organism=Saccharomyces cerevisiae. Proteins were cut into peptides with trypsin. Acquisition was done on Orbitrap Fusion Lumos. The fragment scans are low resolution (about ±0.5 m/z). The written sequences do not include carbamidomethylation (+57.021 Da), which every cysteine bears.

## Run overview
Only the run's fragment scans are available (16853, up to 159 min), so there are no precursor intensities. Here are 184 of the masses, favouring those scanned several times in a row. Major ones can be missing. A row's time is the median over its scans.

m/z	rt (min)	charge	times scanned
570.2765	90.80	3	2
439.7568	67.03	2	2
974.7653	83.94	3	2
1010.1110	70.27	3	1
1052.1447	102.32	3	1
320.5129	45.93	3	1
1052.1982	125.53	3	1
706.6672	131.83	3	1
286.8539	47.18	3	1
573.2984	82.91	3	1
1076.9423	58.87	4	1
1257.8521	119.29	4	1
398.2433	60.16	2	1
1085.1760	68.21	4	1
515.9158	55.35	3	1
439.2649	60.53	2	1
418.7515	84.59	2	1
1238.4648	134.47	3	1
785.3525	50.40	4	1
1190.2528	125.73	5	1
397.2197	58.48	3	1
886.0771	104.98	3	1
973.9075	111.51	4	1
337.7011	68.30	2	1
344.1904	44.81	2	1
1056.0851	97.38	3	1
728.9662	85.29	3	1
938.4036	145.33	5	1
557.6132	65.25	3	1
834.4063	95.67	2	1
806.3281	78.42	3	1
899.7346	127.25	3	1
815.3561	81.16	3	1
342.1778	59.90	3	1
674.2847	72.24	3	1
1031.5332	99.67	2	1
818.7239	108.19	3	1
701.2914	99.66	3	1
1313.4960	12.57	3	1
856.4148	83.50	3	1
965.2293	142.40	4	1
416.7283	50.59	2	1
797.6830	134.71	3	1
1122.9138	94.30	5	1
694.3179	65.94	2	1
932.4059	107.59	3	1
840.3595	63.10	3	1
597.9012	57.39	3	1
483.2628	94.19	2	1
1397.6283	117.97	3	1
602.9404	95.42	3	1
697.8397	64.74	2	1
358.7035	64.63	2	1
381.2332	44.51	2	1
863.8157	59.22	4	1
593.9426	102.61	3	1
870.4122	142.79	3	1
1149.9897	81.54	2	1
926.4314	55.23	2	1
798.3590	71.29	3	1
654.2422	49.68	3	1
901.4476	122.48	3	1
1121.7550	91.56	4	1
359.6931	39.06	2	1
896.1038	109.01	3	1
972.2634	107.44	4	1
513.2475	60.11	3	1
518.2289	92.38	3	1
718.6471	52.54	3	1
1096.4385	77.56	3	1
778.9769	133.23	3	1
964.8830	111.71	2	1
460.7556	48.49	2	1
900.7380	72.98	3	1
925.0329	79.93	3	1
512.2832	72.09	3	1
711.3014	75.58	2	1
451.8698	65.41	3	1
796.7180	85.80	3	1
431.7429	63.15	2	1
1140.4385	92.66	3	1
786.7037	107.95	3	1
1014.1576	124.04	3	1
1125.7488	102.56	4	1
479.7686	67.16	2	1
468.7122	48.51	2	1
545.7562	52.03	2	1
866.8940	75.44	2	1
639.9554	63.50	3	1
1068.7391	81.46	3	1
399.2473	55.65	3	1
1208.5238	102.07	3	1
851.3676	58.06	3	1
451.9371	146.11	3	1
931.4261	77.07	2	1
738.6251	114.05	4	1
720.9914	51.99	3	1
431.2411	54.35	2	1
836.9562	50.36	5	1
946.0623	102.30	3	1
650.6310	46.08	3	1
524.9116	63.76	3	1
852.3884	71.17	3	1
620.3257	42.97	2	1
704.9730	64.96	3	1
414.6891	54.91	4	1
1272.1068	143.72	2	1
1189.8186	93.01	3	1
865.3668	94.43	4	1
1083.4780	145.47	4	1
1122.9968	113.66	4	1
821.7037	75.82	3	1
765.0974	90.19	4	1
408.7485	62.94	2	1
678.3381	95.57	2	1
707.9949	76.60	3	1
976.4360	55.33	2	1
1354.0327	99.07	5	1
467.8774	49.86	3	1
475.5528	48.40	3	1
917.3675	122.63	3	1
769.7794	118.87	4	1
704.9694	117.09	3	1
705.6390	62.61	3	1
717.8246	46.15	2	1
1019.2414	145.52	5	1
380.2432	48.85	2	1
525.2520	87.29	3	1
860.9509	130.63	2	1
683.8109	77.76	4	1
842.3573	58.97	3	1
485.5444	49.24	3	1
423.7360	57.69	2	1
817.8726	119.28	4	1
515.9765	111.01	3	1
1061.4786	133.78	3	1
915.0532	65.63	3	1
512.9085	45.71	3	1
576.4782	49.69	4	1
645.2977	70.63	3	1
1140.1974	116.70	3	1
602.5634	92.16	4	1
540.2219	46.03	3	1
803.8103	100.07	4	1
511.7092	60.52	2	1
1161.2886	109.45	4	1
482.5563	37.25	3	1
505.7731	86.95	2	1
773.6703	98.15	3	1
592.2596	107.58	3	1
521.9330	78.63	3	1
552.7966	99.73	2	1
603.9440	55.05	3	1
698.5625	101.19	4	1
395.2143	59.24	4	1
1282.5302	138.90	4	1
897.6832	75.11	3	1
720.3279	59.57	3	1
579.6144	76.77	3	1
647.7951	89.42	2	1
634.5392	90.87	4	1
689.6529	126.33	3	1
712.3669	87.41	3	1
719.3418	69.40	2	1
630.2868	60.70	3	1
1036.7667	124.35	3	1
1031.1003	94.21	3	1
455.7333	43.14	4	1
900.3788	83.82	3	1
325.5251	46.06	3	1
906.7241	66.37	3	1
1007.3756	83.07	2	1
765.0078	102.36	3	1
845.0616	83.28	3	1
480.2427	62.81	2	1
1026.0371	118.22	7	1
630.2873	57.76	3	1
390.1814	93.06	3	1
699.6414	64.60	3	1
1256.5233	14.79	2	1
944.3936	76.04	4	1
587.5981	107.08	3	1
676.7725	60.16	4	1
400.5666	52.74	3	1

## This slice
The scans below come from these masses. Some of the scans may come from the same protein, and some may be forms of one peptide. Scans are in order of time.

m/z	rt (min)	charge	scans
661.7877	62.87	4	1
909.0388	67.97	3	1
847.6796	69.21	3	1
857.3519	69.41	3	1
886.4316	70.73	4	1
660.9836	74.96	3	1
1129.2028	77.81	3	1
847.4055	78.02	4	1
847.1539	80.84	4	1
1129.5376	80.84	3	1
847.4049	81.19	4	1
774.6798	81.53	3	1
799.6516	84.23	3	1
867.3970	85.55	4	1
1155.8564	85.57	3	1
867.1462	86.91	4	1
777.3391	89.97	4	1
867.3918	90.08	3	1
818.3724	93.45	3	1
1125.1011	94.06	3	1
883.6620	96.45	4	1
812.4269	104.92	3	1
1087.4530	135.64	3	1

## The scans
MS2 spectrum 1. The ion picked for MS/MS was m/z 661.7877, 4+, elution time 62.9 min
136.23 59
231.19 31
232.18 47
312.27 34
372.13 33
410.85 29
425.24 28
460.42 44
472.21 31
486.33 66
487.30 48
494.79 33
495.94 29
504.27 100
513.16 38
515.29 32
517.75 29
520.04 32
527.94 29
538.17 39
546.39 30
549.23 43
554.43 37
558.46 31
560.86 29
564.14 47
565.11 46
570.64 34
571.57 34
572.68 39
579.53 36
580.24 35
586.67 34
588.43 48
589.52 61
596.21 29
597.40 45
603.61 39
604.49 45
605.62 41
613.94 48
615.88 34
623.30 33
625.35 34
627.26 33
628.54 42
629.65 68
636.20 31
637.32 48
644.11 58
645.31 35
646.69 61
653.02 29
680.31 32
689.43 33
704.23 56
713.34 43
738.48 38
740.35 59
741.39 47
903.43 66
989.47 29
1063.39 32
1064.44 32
What each peak is: imm Y 136.23; y4 486.33; b5 or y10-H3PO4^2 554.43; y5 623.30; precursor-H3PO4^4 637.32; y11^2 646.69; y12^2 704.23; b7 740.35; b8 903.43
Rank 1: LTDHSGEYFTSNSTSS[Phospho]LNHHSSR - 35%; else LTDHSGEYFTSNST[Phospho]SSLNHHSSR - 15%; else LTDHSGEYFTSNSTS[Phospho]SLNHHSSR - 15%; else LTDHSGEYFTSNS[Phospho]TSSLNHHSSR - 15%
Same sequence; the site is what is uncertain.
Protein: Serine/threonine-protein phosphatase PP-Z1 (PPZ1, P26570)

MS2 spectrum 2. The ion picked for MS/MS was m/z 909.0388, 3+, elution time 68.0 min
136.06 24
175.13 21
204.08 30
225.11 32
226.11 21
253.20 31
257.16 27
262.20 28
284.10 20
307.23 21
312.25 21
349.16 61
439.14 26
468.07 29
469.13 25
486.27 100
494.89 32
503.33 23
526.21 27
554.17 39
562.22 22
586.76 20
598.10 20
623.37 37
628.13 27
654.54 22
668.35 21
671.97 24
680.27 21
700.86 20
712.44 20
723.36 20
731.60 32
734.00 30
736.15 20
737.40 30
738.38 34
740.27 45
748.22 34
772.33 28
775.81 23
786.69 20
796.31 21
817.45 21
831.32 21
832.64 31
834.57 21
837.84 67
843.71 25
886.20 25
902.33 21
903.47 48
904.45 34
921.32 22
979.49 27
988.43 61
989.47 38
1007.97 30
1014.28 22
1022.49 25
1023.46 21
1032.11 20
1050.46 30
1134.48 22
What each peak is: imm Y 136.06; y1 175.13; y2 262.20; y5^2 or b3-H2O 312.25; y3 349.16; y4 486.27; y5 623.37; y6 737.40; y13-H3PO4^2 738.38; b7 740.27; y14^2 837.84; b8 903.47; b8 isotope 904.45; a9 1022.49; b9 1050.46
Rank 1: LTDHSGEYFTS[Phospho]NSTS[Phospho]SLNHHSSR with an M+1 precursor - 15%; else LTDHSGEYFTS[Phospho]NSTSS[Phospho]LNHHSSR with an M+1 precursor - 15%; else LTDHSGEYFTS[Phospho]NS[Phospho]TSSLNHHSSR with an M+1 precursor - 10%; else LTDHSGEYFTSNS[Phospho]TSS[Phospho]LNHHSSR with an M+1 precursor - 10%
Same sequence; the site is what is uncertain.
Protein: Serine/threonine-protein phosphatase PP-Z1 (PPZ1, P26570), if the peptide is right

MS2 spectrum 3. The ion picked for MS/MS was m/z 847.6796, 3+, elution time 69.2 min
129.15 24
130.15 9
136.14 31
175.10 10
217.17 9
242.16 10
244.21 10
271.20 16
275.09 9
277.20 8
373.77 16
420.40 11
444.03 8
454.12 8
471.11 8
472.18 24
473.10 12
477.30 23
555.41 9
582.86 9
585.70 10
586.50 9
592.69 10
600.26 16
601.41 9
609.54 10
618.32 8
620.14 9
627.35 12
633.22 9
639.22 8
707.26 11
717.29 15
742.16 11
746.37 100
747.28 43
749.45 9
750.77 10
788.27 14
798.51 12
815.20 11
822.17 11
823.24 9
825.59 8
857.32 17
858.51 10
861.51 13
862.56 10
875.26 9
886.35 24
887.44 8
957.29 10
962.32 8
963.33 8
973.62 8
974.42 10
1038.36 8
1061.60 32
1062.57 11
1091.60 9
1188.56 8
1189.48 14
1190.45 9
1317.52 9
What each peak is: a1 or y1-H2O 129.15; imm Y 136.14; b4-H3PO4^2 244.21; b2 271.20; y7^2 373.77; y4 477.30; b6-H3PO4 717.29; y7 746.37; y7 isotope 747.28; b7-H3PO4 788.27; y8 861.51; b7 886.35; b7 isotope 887.44; y9 974.42; y10 1061.60; y10 isotope 1062.57; b10 1189.48; b10 isotope 1190.45; b11 1317.52
Rank 1: RNS[Phospho]M[Oxidation]DDASTDQYSLDPGDSDKK - 98%
Protein: Histone deacetylase complex subunit CTI6 (CTI6, Q08923)

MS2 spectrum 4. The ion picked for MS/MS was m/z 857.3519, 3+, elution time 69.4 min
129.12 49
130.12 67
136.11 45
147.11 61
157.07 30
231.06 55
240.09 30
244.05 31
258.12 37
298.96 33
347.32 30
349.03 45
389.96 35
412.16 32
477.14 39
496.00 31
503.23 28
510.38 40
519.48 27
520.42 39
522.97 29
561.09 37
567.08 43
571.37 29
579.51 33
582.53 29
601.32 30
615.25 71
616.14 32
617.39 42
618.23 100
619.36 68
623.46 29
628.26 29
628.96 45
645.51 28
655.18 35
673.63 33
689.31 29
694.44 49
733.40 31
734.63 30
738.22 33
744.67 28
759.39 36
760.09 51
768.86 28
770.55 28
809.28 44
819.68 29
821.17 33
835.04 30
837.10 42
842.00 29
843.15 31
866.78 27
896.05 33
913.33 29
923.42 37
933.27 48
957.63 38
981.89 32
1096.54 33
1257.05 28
What each peak is: a1 or y1-H2O 129.12; imm Y 136.11; y1 147.11; b2^2 157.07; y3 349.03; y5-H2O 503.23; y6 618.23; b11^2 673.63; y7 733.40; y9 933.27; y10 1096.54
Rank 1: RRNSM[Oxidation]DDAS[Phospho]TDQYSLDPGDSDK with an M+1 precursor - 50%; else RRNSM[Oxidation]DDAST[Phospho]DQYSLDPGDSDK with an M+1 precursor - 25%; else RRN[Deamidated]SM[Oxidation]DDAS[Phospho]TDQYSLDPGDSDK - 10%
Protein: Histone deacetylase complex subunit CTI6 (CTI6, Q08923)

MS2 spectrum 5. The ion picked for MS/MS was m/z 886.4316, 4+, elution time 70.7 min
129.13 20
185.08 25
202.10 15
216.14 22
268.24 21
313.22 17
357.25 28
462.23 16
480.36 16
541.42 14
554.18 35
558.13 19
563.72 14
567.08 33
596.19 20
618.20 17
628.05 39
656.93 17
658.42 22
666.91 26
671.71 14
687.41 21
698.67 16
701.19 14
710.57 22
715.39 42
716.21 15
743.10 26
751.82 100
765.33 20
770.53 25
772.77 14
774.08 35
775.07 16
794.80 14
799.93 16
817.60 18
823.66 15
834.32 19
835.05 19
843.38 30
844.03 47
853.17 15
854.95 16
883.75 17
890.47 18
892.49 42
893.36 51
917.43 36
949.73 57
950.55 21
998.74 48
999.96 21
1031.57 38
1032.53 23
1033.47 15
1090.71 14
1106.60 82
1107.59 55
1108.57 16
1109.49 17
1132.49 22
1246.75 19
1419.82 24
What each peak is: a1 129.13; a2 216.14; b3 357.25; b5 541.42; y4 554.18; b11^2 567.08; a7 687.41; b7 715.39; b7 isotope 716.21; y6-NH3 765.33; b15^2 774.08; y14^2 844.03; y15^2 892.49; b9 917.43; y17-H3PO4^2 or y16^2 949.73; y17^2 998.74; b10 1031.57; b10 isotope 1032.53; y9 1106.60; y9 isotope 1107.59; b11 1132.49; b12 1246.75
Rank 1: RSLPSSSTTNTNSNVPDPSTPS[Phospho]KPNLEVNHQR with an M+1 precursor - 60%; else RSLPSSSTTNTNSNVPDPST[Phospho]PSKPNLEVNHQR with an M+1 precursor - 30%
Same sequence; the site is what is uncertain.
Protein: Serine/threonine-protein phosphatase PP-Z1 (PPZ1, P26570)

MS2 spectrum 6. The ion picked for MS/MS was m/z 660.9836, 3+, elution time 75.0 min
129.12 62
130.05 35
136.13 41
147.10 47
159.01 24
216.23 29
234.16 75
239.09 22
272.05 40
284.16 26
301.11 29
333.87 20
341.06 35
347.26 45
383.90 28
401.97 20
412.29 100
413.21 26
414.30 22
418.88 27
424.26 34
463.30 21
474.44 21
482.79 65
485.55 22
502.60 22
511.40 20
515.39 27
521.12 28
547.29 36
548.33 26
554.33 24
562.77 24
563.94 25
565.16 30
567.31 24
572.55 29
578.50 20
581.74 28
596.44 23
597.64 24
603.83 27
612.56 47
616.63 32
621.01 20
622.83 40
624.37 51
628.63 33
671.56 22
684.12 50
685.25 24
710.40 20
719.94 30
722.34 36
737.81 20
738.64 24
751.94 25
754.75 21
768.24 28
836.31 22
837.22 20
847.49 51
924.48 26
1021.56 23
What each peak is: a1 or y1-H2O 129.12; imm Y 136.13; y1 147.10; y2 234.16; b2 272.05; b3-H3PO4 341.06; y3 347.26; b4-H3PO4 412.29; b4-H3PO4 isotope 413.21; b7^2 418.88; y7^2 424.26; b8^2 482.79; b9^2 511.40; y5 547.29; b16^3 612.56; b6-H3PO4 624.37; precursor-H3PO4^3 628.63; b6 722.34; b13^2 768.24; b7 836.31; y7 847.49
Rank 1: RDS[Phospho]APDNQGIYHTVISK - 99%
Protein: Morphogenesis-related protein MSB1 (MSB1, P21339)

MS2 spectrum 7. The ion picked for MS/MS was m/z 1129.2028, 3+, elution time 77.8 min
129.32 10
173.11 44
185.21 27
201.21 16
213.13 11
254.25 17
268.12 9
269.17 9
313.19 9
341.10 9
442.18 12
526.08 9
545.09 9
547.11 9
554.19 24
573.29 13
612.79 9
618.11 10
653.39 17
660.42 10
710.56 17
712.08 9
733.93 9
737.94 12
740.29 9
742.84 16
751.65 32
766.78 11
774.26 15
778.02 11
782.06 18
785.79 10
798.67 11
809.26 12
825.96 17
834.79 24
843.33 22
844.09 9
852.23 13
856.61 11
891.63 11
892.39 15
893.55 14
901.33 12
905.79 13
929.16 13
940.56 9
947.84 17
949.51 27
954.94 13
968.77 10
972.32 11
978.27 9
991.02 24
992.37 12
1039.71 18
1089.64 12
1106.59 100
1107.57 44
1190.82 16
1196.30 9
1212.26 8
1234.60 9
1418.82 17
What each peak is: a2 173.11; b2 201.21; y4 554.19; y10^2 618.11; y5 653.39; b7 660.42; y13-H3PO4^2 751.65; y15^2 892.39; y26^3 972.32; y9-NH3 1089.64; y9 1106.59; y9 isotope 1107.57; y10 1234.60; y12 1418.82
Rank 1: SLPSSSTTNTNSNVPDPST[Phospho]PSKPNLEVNHQR - 75%; else SLPSSSTTNTNSNVPDPS[Phospho]TPSKPNLEVNHQR - 10%
Same sequence; the site is what is uncertain.
Protein: Serine/threonine-protein phosphatase PP-Z1 (PPZ1, P26570)

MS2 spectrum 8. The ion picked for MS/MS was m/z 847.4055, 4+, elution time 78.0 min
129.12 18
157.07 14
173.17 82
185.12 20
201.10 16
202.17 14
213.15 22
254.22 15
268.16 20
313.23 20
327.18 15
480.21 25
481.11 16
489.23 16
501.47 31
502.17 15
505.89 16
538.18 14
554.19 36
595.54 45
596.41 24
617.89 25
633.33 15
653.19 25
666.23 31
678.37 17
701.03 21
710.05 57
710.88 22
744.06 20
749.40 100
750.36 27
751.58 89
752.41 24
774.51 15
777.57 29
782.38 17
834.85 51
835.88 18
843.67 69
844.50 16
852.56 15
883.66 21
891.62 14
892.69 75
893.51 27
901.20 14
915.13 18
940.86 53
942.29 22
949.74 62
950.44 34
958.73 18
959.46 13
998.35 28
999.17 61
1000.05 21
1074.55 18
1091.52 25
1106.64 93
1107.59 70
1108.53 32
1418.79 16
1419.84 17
What each peak is: y1-H2O 157.07; a2 173.17; b2 201.10; y5^2 327.18; y4 554.19; y15^3 595.54; y10^2 617.89; y5 653.19; y17^3 666.23; y12^2 710.05; y13-H3PO4^2 751.58; y6 782.38; y15^2 892.69; y16-H3PO4^2 901.20; y16^2 950.44; b10-NH3 959.46; y17^2 998.35; b22-H3PO4^2 1091.52; y9 1106.64; y9 isotope 1107.59; y12 1418.79; y12 isotope 1419.84
Rank 1: SLPSSSTTNTNSNVPDPST[Phospho]PSKPNLEVNHQR with an M+1 precursor - 75%; else SLPSSSTTNTNSNVPDPS[Phospho]TPSKPNLEVNHQR with an M+1 precursor - 5%
Same sequence; the site is what is uncertain.
Protein: Serine/threonine-protein phosphatase PP-Z1 (PPZ1, P26570)

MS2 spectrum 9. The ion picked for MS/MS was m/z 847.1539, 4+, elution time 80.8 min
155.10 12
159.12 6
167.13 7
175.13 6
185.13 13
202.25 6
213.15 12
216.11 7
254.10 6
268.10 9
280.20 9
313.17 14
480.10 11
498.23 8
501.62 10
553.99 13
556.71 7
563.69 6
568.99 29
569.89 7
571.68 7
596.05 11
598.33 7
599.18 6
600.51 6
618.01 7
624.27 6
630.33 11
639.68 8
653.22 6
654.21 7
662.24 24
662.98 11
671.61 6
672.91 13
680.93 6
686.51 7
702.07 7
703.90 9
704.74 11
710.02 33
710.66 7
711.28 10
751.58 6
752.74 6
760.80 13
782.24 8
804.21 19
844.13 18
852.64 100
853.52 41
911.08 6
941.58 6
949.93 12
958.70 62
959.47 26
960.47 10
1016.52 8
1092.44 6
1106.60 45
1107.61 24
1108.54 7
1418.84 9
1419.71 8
What each peak is: y1 175.13; b3-H3PO4 280.20; y9^2 or y4 553.99; y15^3 568.99; y10^2 618.01; y17^3 639.68; y5 653.22; y12^2 710.02; y6 782.24; y14^2 804.21; y15^2 852.64; y17-NH3^2 or y17-H2O^2 949.93; y17^2 958.70; y9 1106.60; y9 isotope 1107.61; y12 1418.84; y12 isotope 1419.71
Rank 1: S[Phospho]LPSSSTTNTNSNVPDPSTPSKPNLEVNHQR - 25%; else SLPS[Phospho]SSTTNTNSNVPDPSTPSKPNLEVNHQR - 25%; else SLPSSS[Phospho]TTNTNSNVPDPSTPSKPNLEVNHQR - 20%; else SLPSS[Phospho]STTNTNSNVPDPSTPSKPNLEVNHQR - 15%
Same sequence; the site is what is uncertain.
Protein: Serine/threonine-protein phosphatase PP-Z1 (PPZ1, P26570)

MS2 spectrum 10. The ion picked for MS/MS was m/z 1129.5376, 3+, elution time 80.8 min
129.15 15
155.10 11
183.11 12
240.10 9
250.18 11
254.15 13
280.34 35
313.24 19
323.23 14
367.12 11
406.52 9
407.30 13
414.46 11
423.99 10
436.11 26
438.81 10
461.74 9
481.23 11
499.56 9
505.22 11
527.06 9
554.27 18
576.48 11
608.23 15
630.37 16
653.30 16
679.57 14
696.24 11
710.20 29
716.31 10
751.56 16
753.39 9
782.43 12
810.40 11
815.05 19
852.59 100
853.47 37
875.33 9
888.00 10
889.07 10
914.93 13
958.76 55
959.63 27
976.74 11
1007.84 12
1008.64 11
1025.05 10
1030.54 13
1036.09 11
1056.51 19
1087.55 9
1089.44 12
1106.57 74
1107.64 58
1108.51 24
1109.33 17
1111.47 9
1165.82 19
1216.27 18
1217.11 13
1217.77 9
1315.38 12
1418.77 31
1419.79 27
What each peak is: b2-H3PO4 183.11; b4-H3PO4 367.12; y8^2 505.22; y4 554.27; y5 653.30; y6 782.43; y15^2 852.59; y17^2 958.76; y29^3 1036.09; y9 1106.57; y9 isotope 1107.64; y21^2 1165.82; y22^2 1216.27; y12 1418.77; y12 isotope 1419.79
Rank 1: S[Phospho]LPSSSTTNTNSNVPDPSTPSKPNLEVNHQR with an M+1 precursor - 35%; else SLPSSS[Phospho]TTNTNSNVPDPSTPSKPNLEVNHQR with an M+1 precursor - 20%; else SLPS[Phospho]SSTTNTNSNVPDPSTPSKPNLEVNHQR with an M+1 precursor - 15%; else SLPSS[Phospho]STTNTNSNVPDPSTPSKPNLEVNHQR with an M+1 precursor - 15%
Same sequence; the site is what is uncertain.
Protein: Serine/threonine-protein phosphatase PP-Z1 (PPZ1, P26570)

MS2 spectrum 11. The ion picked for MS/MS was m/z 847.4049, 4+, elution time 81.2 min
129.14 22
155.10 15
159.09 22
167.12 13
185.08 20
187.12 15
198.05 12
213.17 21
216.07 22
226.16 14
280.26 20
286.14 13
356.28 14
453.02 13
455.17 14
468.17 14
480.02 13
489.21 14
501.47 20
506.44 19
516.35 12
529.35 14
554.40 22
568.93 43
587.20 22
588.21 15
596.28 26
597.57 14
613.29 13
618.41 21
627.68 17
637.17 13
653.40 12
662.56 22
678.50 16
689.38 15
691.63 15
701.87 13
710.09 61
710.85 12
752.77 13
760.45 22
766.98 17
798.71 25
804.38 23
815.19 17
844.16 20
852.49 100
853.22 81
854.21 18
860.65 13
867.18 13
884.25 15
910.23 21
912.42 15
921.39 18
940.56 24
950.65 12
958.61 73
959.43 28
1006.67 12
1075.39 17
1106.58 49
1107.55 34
What each peak is: b3-H3PO4 280.26; y2-NH3 286.14; y4 554.40; y15^3 568.93; y5 653.40; y12^2 710.09; y15^2 852.49; y16^2 910.23; y17^2 958.61; y9 1106.58; y9 isotope 1107.55
Rank 1: S[Phospho]LPSSSTTNTNSNVPDPSTPSKPNLEVNHQR with an M+1 precursor - 20%; else SLPS[Phospho]SSTTNTNSNVPDPSTPSKPNLEVNHQR with an M+1 precursor - 15%; else SLPSSS[Phospho]TTNTNSNVPDPSTPSKPNLEVNHQR with an M+1 precursor - 15%; else SLPSS[Phospho]STTNTNSNVPDPSTPSKPNLEVNHQR with an M+1 precursor - 10%
Same sequence; the site is what is uncertain.
Protein: Serine/threonine-protein phosphatase PP-Z1 (PPZ1, P26570), if the peptide is right

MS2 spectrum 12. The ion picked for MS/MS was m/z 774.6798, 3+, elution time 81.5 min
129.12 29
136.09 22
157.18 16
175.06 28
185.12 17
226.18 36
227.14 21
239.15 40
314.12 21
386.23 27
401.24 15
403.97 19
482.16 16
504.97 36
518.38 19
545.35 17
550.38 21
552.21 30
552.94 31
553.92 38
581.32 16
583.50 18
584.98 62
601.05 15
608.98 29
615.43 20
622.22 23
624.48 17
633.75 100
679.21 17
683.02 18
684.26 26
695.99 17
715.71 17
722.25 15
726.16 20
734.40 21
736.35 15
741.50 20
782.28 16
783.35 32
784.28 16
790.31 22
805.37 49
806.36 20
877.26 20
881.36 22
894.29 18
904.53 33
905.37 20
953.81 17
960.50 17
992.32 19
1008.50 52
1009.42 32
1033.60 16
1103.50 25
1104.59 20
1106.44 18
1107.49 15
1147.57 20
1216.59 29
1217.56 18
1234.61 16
What each peak is: imm Y 136.09; y1 175.06; b2 239.15; y3 386.23; b4 482.16; y9-H3PO4^2 504.97; b9^2 552.21; y9^2 553.92; b5 581.32; b10^2 608.98; y6-H3PO4 or b18-H3PO4^3 684.26; y6 782.28; y7-H3PO4 783.35; y7-H3PO4 isotope 784.28; y7 881.36; b17-H2O^2 or y9-H3PO4 1008.50; y8 1009.42; y17-H2O^2 1033.60; b9 1103.50; b9 isotope 1104.59; y9 1106.44; y9 isotope 1107.49; b10 1216.59; b10 isotope 1217.56
Rank 1: THDKVEDYDLPQVNDS[Phospho]PNR - 99%
Protein: Auxilin-like clathrin uncoating factor SWA2 (SWA2, Q06677)

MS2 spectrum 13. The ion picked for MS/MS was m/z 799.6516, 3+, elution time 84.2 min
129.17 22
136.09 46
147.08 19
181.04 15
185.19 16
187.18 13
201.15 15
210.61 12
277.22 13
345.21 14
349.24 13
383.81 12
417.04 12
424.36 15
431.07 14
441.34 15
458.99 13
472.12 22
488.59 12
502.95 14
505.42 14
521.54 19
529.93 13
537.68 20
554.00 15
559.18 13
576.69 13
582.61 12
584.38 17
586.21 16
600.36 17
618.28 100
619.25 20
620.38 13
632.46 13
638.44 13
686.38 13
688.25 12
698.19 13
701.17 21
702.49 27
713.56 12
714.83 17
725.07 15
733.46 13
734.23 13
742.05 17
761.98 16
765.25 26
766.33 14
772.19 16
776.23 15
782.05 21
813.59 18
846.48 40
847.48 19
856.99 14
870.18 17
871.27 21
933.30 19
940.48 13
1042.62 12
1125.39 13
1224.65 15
What each peak is: a1 or y1-H2O 129.17; imm Y 136.09; y1 147.08; y3 349.24; b9^2 529.93; b5-H3PO4 586.21; y6 618.28; y6 isotope 619.25; b6-H3PO4 701.17; b13^2 776.23; y8 846.48; y8 isotope 847.48; b7 870.18; y9 933.30; y11 1224.65
Rank 1: RNS[Phospho]MDDASTDQYSLDPGDSDK - 95%
Protein: Histone deacetylase complex subunit CTI6 (CTI6, Q08923)

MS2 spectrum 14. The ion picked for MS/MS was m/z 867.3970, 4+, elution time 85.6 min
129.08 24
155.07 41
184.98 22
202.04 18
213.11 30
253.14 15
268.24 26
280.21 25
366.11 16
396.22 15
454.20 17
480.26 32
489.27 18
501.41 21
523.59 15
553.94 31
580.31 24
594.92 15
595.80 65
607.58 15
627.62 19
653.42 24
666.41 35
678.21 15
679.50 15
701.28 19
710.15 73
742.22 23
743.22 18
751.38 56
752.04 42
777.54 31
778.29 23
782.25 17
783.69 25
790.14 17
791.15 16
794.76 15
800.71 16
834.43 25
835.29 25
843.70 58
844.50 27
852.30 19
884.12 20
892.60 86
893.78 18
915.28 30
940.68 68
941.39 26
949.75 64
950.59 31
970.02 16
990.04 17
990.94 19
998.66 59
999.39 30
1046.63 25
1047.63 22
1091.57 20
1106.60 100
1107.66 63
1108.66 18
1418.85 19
What each peak is: a2 253.14; b3-H3PO4 280.21; b5-H3PO4 454.20; y9^2 or y4 553.94; y5 653.42; y17^3 or y18-H3PO4^3 666.41; y12^2 710.15; y13-H3PO4^2 751.38; y6 782.25; y13^2 800.71; y15^2 892.60; y16^2 or y17-H3PO4^2 949.75; y17^2 998.66; y9 1106.60; y9 isotope 1107.66; y12 1418.85
Rank 1: S[Phospho]LPSSSTTNTNSNVPDPST[Phospho]PSKPNLEVNHQR with an M+1 precursor - 25%; else SLPS[Phospho]SSTTNTNSNVPDPST[Phospho]PSKPNLEVNHQR with an M+1 precursor - 20%; else SLPSS[Phospho]STTNTNSNVPDPST[Phospho]PSKPNLEVNHQR with an M+1 precursor - 15%; else SLPSSS[Phospho]TTNTNSNVPDPST[Phospho]PSKPNLEVNHQR with an M+1 precursor - 10%
Same sequence; the site is what is uncertain.
Protein: Serine/threonine-protein phosphatase PP-Z1 (PPZ1, P26570), if the peptide is right

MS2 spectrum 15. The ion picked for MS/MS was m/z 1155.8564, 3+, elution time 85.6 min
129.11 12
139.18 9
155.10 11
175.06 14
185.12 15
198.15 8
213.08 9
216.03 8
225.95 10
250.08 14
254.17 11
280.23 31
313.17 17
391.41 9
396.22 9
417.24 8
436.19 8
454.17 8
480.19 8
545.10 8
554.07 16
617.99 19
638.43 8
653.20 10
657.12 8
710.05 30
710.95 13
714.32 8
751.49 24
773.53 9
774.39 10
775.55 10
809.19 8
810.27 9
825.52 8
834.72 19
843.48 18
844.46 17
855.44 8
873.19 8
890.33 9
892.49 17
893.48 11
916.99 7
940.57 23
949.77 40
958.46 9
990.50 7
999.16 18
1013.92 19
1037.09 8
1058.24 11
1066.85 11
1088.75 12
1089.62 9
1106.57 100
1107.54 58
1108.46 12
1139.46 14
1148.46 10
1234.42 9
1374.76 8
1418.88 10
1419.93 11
What each peak is: y1 175.06; b3-H3PO4 280.23; b5-H3PO4 454.17; y4 or y9^2 554.07; y10^2 617.99; y5 653.20; y12^2 710.05; y13-H3PO4^2 751.49; b15-H2O^2 775.55; b17^2 890.33; y15^2 892.49; y16^2 949.77; b10-H3PO4 958.46; y9 1106.57; y9 isotope 1107.54; y20-H2O^2 1139.46; y20^2 1148.46; y10 1234.42; y12 1418.88; y12 isotope 1419.93
Rank 1: S[Phospho]LPSSSTTNTNSNVPDPST[Phospho]PSKPNLEVNHQR - 25%; else SLPS[Phospho]SSTTNTNSNVPDPST[Phospho]PSKPNLEVNHQR - 20%; else SLPSSS[Phospho]TTNTNSNVPDPST[Phospho]PSKPNLEVNHQR - 15%; else SLPSS[Phospho]STTNTNSNVPDPST[Phospho]PSKPNLEVNHQR - 10%
Same sequence; the site is what is uncertain.
Protein: Serine/threonine-protein phosphatase PP-Z1 (PPZ1, P26570), if the peptide is right

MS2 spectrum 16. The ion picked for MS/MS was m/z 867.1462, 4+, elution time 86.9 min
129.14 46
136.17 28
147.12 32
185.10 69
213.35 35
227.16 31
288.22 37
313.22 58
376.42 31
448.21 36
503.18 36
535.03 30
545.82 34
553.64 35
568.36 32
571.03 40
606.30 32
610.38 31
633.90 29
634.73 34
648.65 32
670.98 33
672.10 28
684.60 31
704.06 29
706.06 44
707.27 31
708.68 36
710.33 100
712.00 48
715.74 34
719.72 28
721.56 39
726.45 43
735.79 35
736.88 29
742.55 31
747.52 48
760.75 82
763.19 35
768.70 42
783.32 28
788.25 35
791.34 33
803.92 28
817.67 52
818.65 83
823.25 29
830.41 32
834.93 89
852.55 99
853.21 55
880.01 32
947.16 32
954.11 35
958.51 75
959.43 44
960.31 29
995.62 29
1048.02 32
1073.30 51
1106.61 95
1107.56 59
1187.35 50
What each peak is: none made
Rank 1: not identified

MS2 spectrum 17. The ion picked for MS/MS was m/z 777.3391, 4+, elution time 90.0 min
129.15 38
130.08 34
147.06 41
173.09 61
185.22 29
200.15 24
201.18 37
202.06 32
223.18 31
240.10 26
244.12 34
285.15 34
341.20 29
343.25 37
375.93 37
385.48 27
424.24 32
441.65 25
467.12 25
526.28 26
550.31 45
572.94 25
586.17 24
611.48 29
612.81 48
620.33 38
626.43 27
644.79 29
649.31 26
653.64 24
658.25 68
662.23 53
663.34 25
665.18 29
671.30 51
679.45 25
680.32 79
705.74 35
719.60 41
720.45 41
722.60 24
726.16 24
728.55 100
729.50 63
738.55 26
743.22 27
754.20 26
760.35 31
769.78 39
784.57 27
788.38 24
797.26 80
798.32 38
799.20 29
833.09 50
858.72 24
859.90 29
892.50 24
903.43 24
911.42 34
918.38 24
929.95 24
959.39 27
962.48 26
What each peak is: y1-H2O 129.15; y1 147.06; a2 223.18; y3 375.93; y10^2 612.81; b6-NH3 665.18; b13^2 728.55; y13^2 769.78; b7 797.26; b7 isotope 798.32; y8-H3PO4 918.38
Rank 1: HISNDDDIENSSQLSNIHAS[Phospho]MENVNDK - 80%; else HISNDDDIENSSQLS[Phospho]NIHASMENVNDK - 5%
Same sequence; the site is what is uncertain.
Protein: Serine/threonine-protein phosphatase PP-Z1 (PPZ1, P26570)

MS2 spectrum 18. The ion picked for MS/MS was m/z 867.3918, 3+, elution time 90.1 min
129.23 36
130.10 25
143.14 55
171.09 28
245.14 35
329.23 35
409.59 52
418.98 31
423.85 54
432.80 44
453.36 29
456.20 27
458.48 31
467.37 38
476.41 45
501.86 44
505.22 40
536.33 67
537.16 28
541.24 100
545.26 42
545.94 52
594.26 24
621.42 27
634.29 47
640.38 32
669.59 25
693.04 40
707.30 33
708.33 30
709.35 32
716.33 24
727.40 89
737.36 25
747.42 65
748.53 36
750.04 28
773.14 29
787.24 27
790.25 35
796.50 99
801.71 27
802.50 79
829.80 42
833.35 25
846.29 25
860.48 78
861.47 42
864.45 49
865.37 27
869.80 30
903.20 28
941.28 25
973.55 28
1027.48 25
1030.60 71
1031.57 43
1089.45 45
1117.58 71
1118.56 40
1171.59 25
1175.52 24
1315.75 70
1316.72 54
What each peak is: a1 129.23; b3 329.23; b8^2 432.80; b9-H3PO4^2 467.37; y4 505.22; b5 541.24; b11-H3PO4^2 594.26; y5 634.29; b6 640.38; b7-H2O 709.35; b7 727.40; y6 747.42; y6 isotope 748.53; y7 860.48; y7 isotope 861.47; b8 864.45; b8 isotope 865.37; y8 973.55; y9 1030.60; y9 isotope 1031.57; y10 1117.58; y12 1315.75; y12 isotope 1316.72
Rank 1: RTAPDVSHS[Phospho]SS[Phospho]PTSGILIEENSR - 55%; else RTAPDVSHSS[Phospho]S[Phospho]PTSGILIEENSR - 30%; else RTAPDVSHS[Phospho]S[Phospho]SPTSGILIEENSR - 5%
Same sequence; the site is what is uncertain.
Protein: Auxilin-like clathrin uncoating factor SWA2 (SWA2, Q06677)

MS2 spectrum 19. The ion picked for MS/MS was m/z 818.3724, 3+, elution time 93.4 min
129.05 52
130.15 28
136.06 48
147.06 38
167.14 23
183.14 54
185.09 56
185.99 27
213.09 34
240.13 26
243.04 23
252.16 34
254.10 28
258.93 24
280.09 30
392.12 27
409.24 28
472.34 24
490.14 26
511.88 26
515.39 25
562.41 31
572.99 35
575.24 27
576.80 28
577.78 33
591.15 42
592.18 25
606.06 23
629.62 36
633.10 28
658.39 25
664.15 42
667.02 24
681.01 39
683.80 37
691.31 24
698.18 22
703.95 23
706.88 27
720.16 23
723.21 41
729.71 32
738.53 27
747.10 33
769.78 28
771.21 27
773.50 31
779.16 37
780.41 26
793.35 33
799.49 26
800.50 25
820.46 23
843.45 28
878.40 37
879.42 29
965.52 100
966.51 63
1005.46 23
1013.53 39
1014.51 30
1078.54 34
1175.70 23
What each peak is: y1-H2O or b2^2 129.05; y1 147.06; b2-NH3 240.13; y2-NH3 or b4^2 243.04; y6 664.15; y7 779.16; y8 878.40; y9 965.52; y9 isotope 966.51; b10-H3PO4 1013.53; b10-H3PO4 isotope 1014.51; y10 1078.54; y11 1175.70
Rank 1: KQNLT[Phospho]ASSSNS[Phospho]PISVDSTSEIK - 30%; else KQNLTAS[Phospho]SSNS[Phospho]PISVDSTSEIK - 20%; else KQNLTASS[Phospho]SNS[Phospho]PISVDSTSEIK - 10%; else KQNLTASSS[Phospho]NS[Phospho]PISVDSTSEIK - 10%
Same sequence; the site is what is uncertain.
Protein: Auxilin-like clathrin uncoating factor SWA2 (SWA2, Q06677), if the peptide is right

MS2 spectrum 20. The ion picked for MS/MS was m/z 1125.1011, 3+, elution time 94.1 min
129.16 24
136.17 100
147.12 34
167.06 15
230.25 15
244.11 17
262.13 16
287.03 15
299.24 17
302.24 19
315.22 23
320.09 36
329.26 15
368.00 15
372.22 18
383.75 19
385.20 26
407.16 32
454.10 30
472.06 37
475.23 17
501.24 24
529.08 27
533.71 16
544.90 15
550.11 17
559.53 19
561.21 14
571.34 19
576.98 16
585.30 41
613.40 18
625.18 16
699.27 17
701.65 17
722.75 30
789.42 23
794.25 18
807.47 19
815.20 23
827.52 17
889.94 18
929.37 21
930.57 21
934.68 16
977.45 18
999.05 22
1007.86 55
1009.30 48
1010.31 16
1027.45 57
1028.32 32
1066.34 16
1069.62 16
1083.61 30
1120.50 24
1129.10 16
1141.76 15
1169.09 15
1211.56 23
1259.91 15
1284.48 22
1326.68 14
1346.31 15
What each peak is: y1-H2O 129.16; imm Y 136.17; y1 147.12; b3-H3PO4 320.09; y3 385.20; b4-H3PO4 407.16; y4 472.06; y14^3 544.90; y5 585.30; y14-H2O^2 or y21-H3PO4^3 807.47; y8 929.37; y26-H3PO4^3 or y18-H3PO4^2 1007.86; y20-H3PO4^2 1129.10; y21^2 1259.91; b23-H3PO4^2 1346.31
Rank 1: SS[Phospho]YSSTYYENALT[Phospho]DDDNDDKDNDISHTK - 10%; else S[Phospho]SYSSTYYENALT[Phospho]DDDNDDKDNDISHTK - 5%; else SSYS[Phospho]STYYENALT[Phospho]DDDNDDKDNDISHTK - 5%; else SS[Phospho]YSSTYY[Phospho]ENALTDDDNDDKDNDISHTK - 5%
Same sequence; the site is what is uncertain.
Protein: Serine/threonine-protein phosphatase PP-Z1 (PPZ1, P26570), if the peptide is right

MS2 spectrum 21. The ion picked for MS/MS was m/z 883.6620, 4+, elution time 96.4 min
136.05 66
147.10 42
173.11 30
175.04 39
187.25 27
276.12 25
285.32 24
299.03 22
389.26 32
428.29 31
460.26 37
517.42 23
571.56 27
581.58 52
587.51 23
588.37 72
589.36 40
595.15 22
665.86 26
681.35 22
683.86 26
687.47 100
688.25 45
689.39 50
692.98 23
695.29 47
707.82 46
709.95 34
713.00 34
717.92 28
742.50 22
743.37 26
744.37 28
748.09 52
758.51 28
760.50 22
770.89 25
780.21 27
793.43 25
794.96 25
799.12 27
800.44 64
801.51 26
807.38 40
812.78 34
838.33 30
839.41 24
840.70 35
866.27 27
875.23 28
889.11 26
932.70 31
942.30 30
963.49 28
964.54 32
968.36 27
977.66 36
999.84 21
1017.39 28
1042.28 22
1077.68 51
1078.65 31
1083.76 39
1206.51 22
What each peak is: imm Y 136.05; y1 175.04; y2 276.12; y3 389.26; y4 460.26; b8^2 517.42; b10-H3PO4^2 or b9^2 581.58; y5 588.37; y6 687.47; b18^3 or b12-H3PO4^2 695.29; b12^2 744.37; y7 800.44; y7 isotope 801.51; b15-H2O^2 889.11; y8 963.49; b18^2 or b27-H2O^3 1042.28; y9 1077.68; y9 isotope 1078.65; y10 1206.51
Rank 1: RKS[Phospho]DVTHEEPNNGSYSSNNQENYLVQALTR with an M+1 precursor - 50%; else RKSDVT[Phospho]HEEPNNGSYSSNNQENYLVQALTR with an M+1 precursor - 40%
Same sequence; the site is what is uncertain.
Protein: Serine/threonine-protein phosphatase PP-Z1 (PPZ1, P26570)

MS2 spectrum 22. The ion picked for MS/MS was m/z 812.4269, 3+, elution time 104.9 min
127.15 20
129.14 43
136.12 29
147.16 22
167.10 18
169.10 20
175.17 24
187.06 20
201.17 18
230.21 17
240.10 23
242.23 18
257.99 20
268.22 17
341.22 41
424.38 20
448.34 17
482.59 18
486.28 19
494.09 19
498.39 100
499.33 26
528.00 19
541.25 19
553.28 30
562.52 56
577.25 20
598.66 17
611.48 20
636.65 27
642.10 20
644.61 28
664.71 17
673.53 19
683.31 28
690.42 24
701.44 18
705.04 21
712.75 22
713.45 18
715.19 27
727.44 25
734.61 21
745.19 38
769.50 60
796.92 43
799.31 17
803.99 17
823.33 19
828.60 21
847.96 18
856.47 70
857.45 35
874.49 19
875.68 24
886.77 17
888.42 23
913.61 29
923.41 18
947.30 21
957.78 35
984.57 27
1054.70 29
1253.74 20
What each peak is: y1 175.17; y3^2 201.17; b2 242.23; b3 341.22; y4 498.39; y4 isotope 499.33; y10^2 528.00; y11-H3PO4^2 562.52; y5 or y11^2 611.48; b6 644.61; b7-H2O 727.44; b7 745.19; y7 769.50; y16-H3PO4^2 or y15^2 796.92; y8 856.47; y8 isotope 857.45; b9 913.61; y9 957.78; b10 984.57; y10 1054.70
Rank 1: KIVSESTPAATES[Phospho]PTSGTIPLIR - 70%; else KIVSESTPAAT[Phospho]ESPTSGTIPLIR - 20%
Same sequence; the site is what is uncertain.
Protein: SWR1-complex protein 3 (SWC3, P31376)

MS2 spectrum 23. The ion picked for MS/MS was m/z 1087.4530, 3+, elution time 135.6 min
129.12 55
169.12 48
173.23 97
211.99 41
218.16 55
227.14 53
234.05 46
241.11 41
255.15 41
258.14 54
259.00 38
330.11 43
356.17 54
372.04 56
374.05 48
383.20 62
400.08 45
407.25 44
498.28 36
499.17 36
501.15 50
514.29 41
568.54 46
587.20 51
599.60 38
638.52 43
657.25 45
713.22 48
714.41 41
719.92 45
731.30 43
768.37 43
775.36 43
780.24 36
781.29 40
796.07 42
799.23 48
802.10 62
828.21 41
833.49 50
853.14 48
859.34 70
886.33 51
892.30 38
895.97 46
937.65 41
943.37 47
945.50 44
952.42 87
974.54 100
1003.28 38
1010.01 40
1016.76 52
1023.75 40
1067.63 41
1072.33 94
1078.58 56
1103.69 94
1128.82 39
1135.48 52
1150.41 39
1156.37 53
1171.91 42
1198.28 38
What each peak is: y2 218.16; b3 383.20; y5 501.15; b6 713.22; b7 828.21; y16^2 853.14; y9 859.34; b9-H3PO4 943.37; y10 974.54; y11 1103.69; b10 1156.37
Rank 1: NTS[Phospho]NTDDNVDDIGDEEDEVEDEASAVALAK - 35%; else NTSNT[Phospho]DDNVDDIGDEEDEVEDEASAVALAK - 30%; else NT[Phospho]SNTDDNVDDIGDEEDEVEDEASAVALAK - 25%
Same sequence; the site is what is uncertain.
Protein: Histone deacetylase complex subunit CTI6 (CTI6, Q08923)

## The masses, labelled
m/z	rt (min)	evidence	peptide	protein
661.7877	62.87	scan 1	LTDHSGEYFTSNSTSS[Phospho]LNHHSSR (site uncertain)	PPZ1
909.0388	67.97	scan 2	LTDHSGEYFTS[Phospho]NSTS[Phospho]SLNHHSSR with an M+1 precursor (only a guess)	PPZ1, if the peptide is right
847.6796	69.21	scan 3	RNS[Phospho]M[Oxidation]DDASTDQYSLDPGDSDKK	CTI6
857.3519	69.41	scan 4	RRNSM[Oxidation]DDAS[Phospho]TDQYSLDPGDSDK with an M+1 precursor (modification uncertain)	CTI6
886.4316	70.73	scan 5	RSLPSSSTTNTNSNVPDPSTPS[Phospho]KPNLEVNHQR with an M+1 precursor (site uncertain)	PPZ1
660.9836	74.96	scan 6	RDS[Phospho]APDNQGIYHTVISK	MSB1
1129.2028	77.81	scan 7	SLPSSSTTNTNSNVPDPST[Phospho]PSKPNLEVNHQR (site uncertain)	PPZ1
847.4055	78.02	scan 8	SLPSSSTTNTNSNVPDPST[Phospho]PSKPNLEVNHQR with an M+1 precursor (site uncertain)	PPZ1
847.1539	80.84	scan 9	S[Phospho]LPSSSTTNTNSNVPDPSTPSKPNLEVNHQR (site uncertain)	PPZ1
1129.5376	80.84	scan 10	S[Phospho]LPSSSTTNTNSNVPDPSTPSKPNLEVNHQR with an M+1 precursor (site uncertain)	PPZ1
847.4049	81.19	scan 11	S[Phospho]LPSSSTTNTNSNVPDPSTPSKPNLEVNHQR with an M+1 precursor (only a guess)	PPZ1, if the peptide is right
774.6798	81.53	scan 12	THDKVEDYDLPQVNDS[Phospho]PNR	SWA2
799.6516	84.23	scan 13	RNS[Phospho]MDDASTDQYSLDPGDSDK	CTI6
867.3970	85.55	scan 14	S[Phospho]LPSSSTTNTNSNVPDPST[Phospho]PSKPNLEVNHQR with an M+1 precursor (only a guess)	PPZ1, if the peptide is right
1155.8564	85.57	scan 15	S[Phospho]LPSSSTTNTNSNVPDPST[Phospho]PSKPNLEVNHQR (only a guess)	PPZ1, if the peptide is right
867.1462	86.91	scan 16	not assigned	-
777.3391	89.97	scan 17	HISNDDDIENSSQLSNIHAS[Phospho]MENVNDK (site uncertain)	PPZ1
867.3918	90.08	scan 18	RTAPDVSHS[Phospho]SS[Phospho]PTSGILIEENSR (site uncertain)	SWA2
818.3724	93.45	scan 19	KQNLT[Phospho]ASSSNS[Phospho]PISVDSTSEIK (only a guess)	SWA2, if the peptide is right
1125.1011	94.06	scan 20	SS[Phospho]YSSTYYENALT[Phospho]DDDNDDKDNDISHTK (only a guess)	PPZ1, if the peptide is right
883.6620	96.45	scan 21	RKS[Phospho]DVTHEEPNNGSYSSNNQENYLVQALTR with an M+1 precursor (site uncertain)	PPZ1
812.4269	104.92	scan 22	KIVSESTPAATES[Phospho]PTSGTIPLIR (site uncertain)	SWC3
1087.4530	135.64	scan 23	NTS[Phospho]NTDDNVDDIGDEEDEVEDEASAVALAK (site uncertain)	CTI6

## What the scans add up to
- Scans 1, 5, 7, 8, 9, 10, 17 and 21: 5 peptides of Serine/threonine-protein phosphatase PP-Z1 (PPZ1, P26570). These scans cover residues 48-79, 207-236, 271-293 and 300-326 of its 692 residues. Scans 2, 11, 14, 15 and 20 may belong here too.
- Scans 3, 4, 13 and 23: 4 peptides of Histone deacetylase complex subunit CTI6 (CTI6, Q08923). These scans cover residues 173-202 and 213-235 of its 506 residues.
- Scans 12 and 18: 2 peptides of Auxilin-like clathrin uncoating factor SWA2 (SWA2, Q06677). These scans cover residues 249-267 and 302-324 of its 668 residues. Scan 19 may belong here too.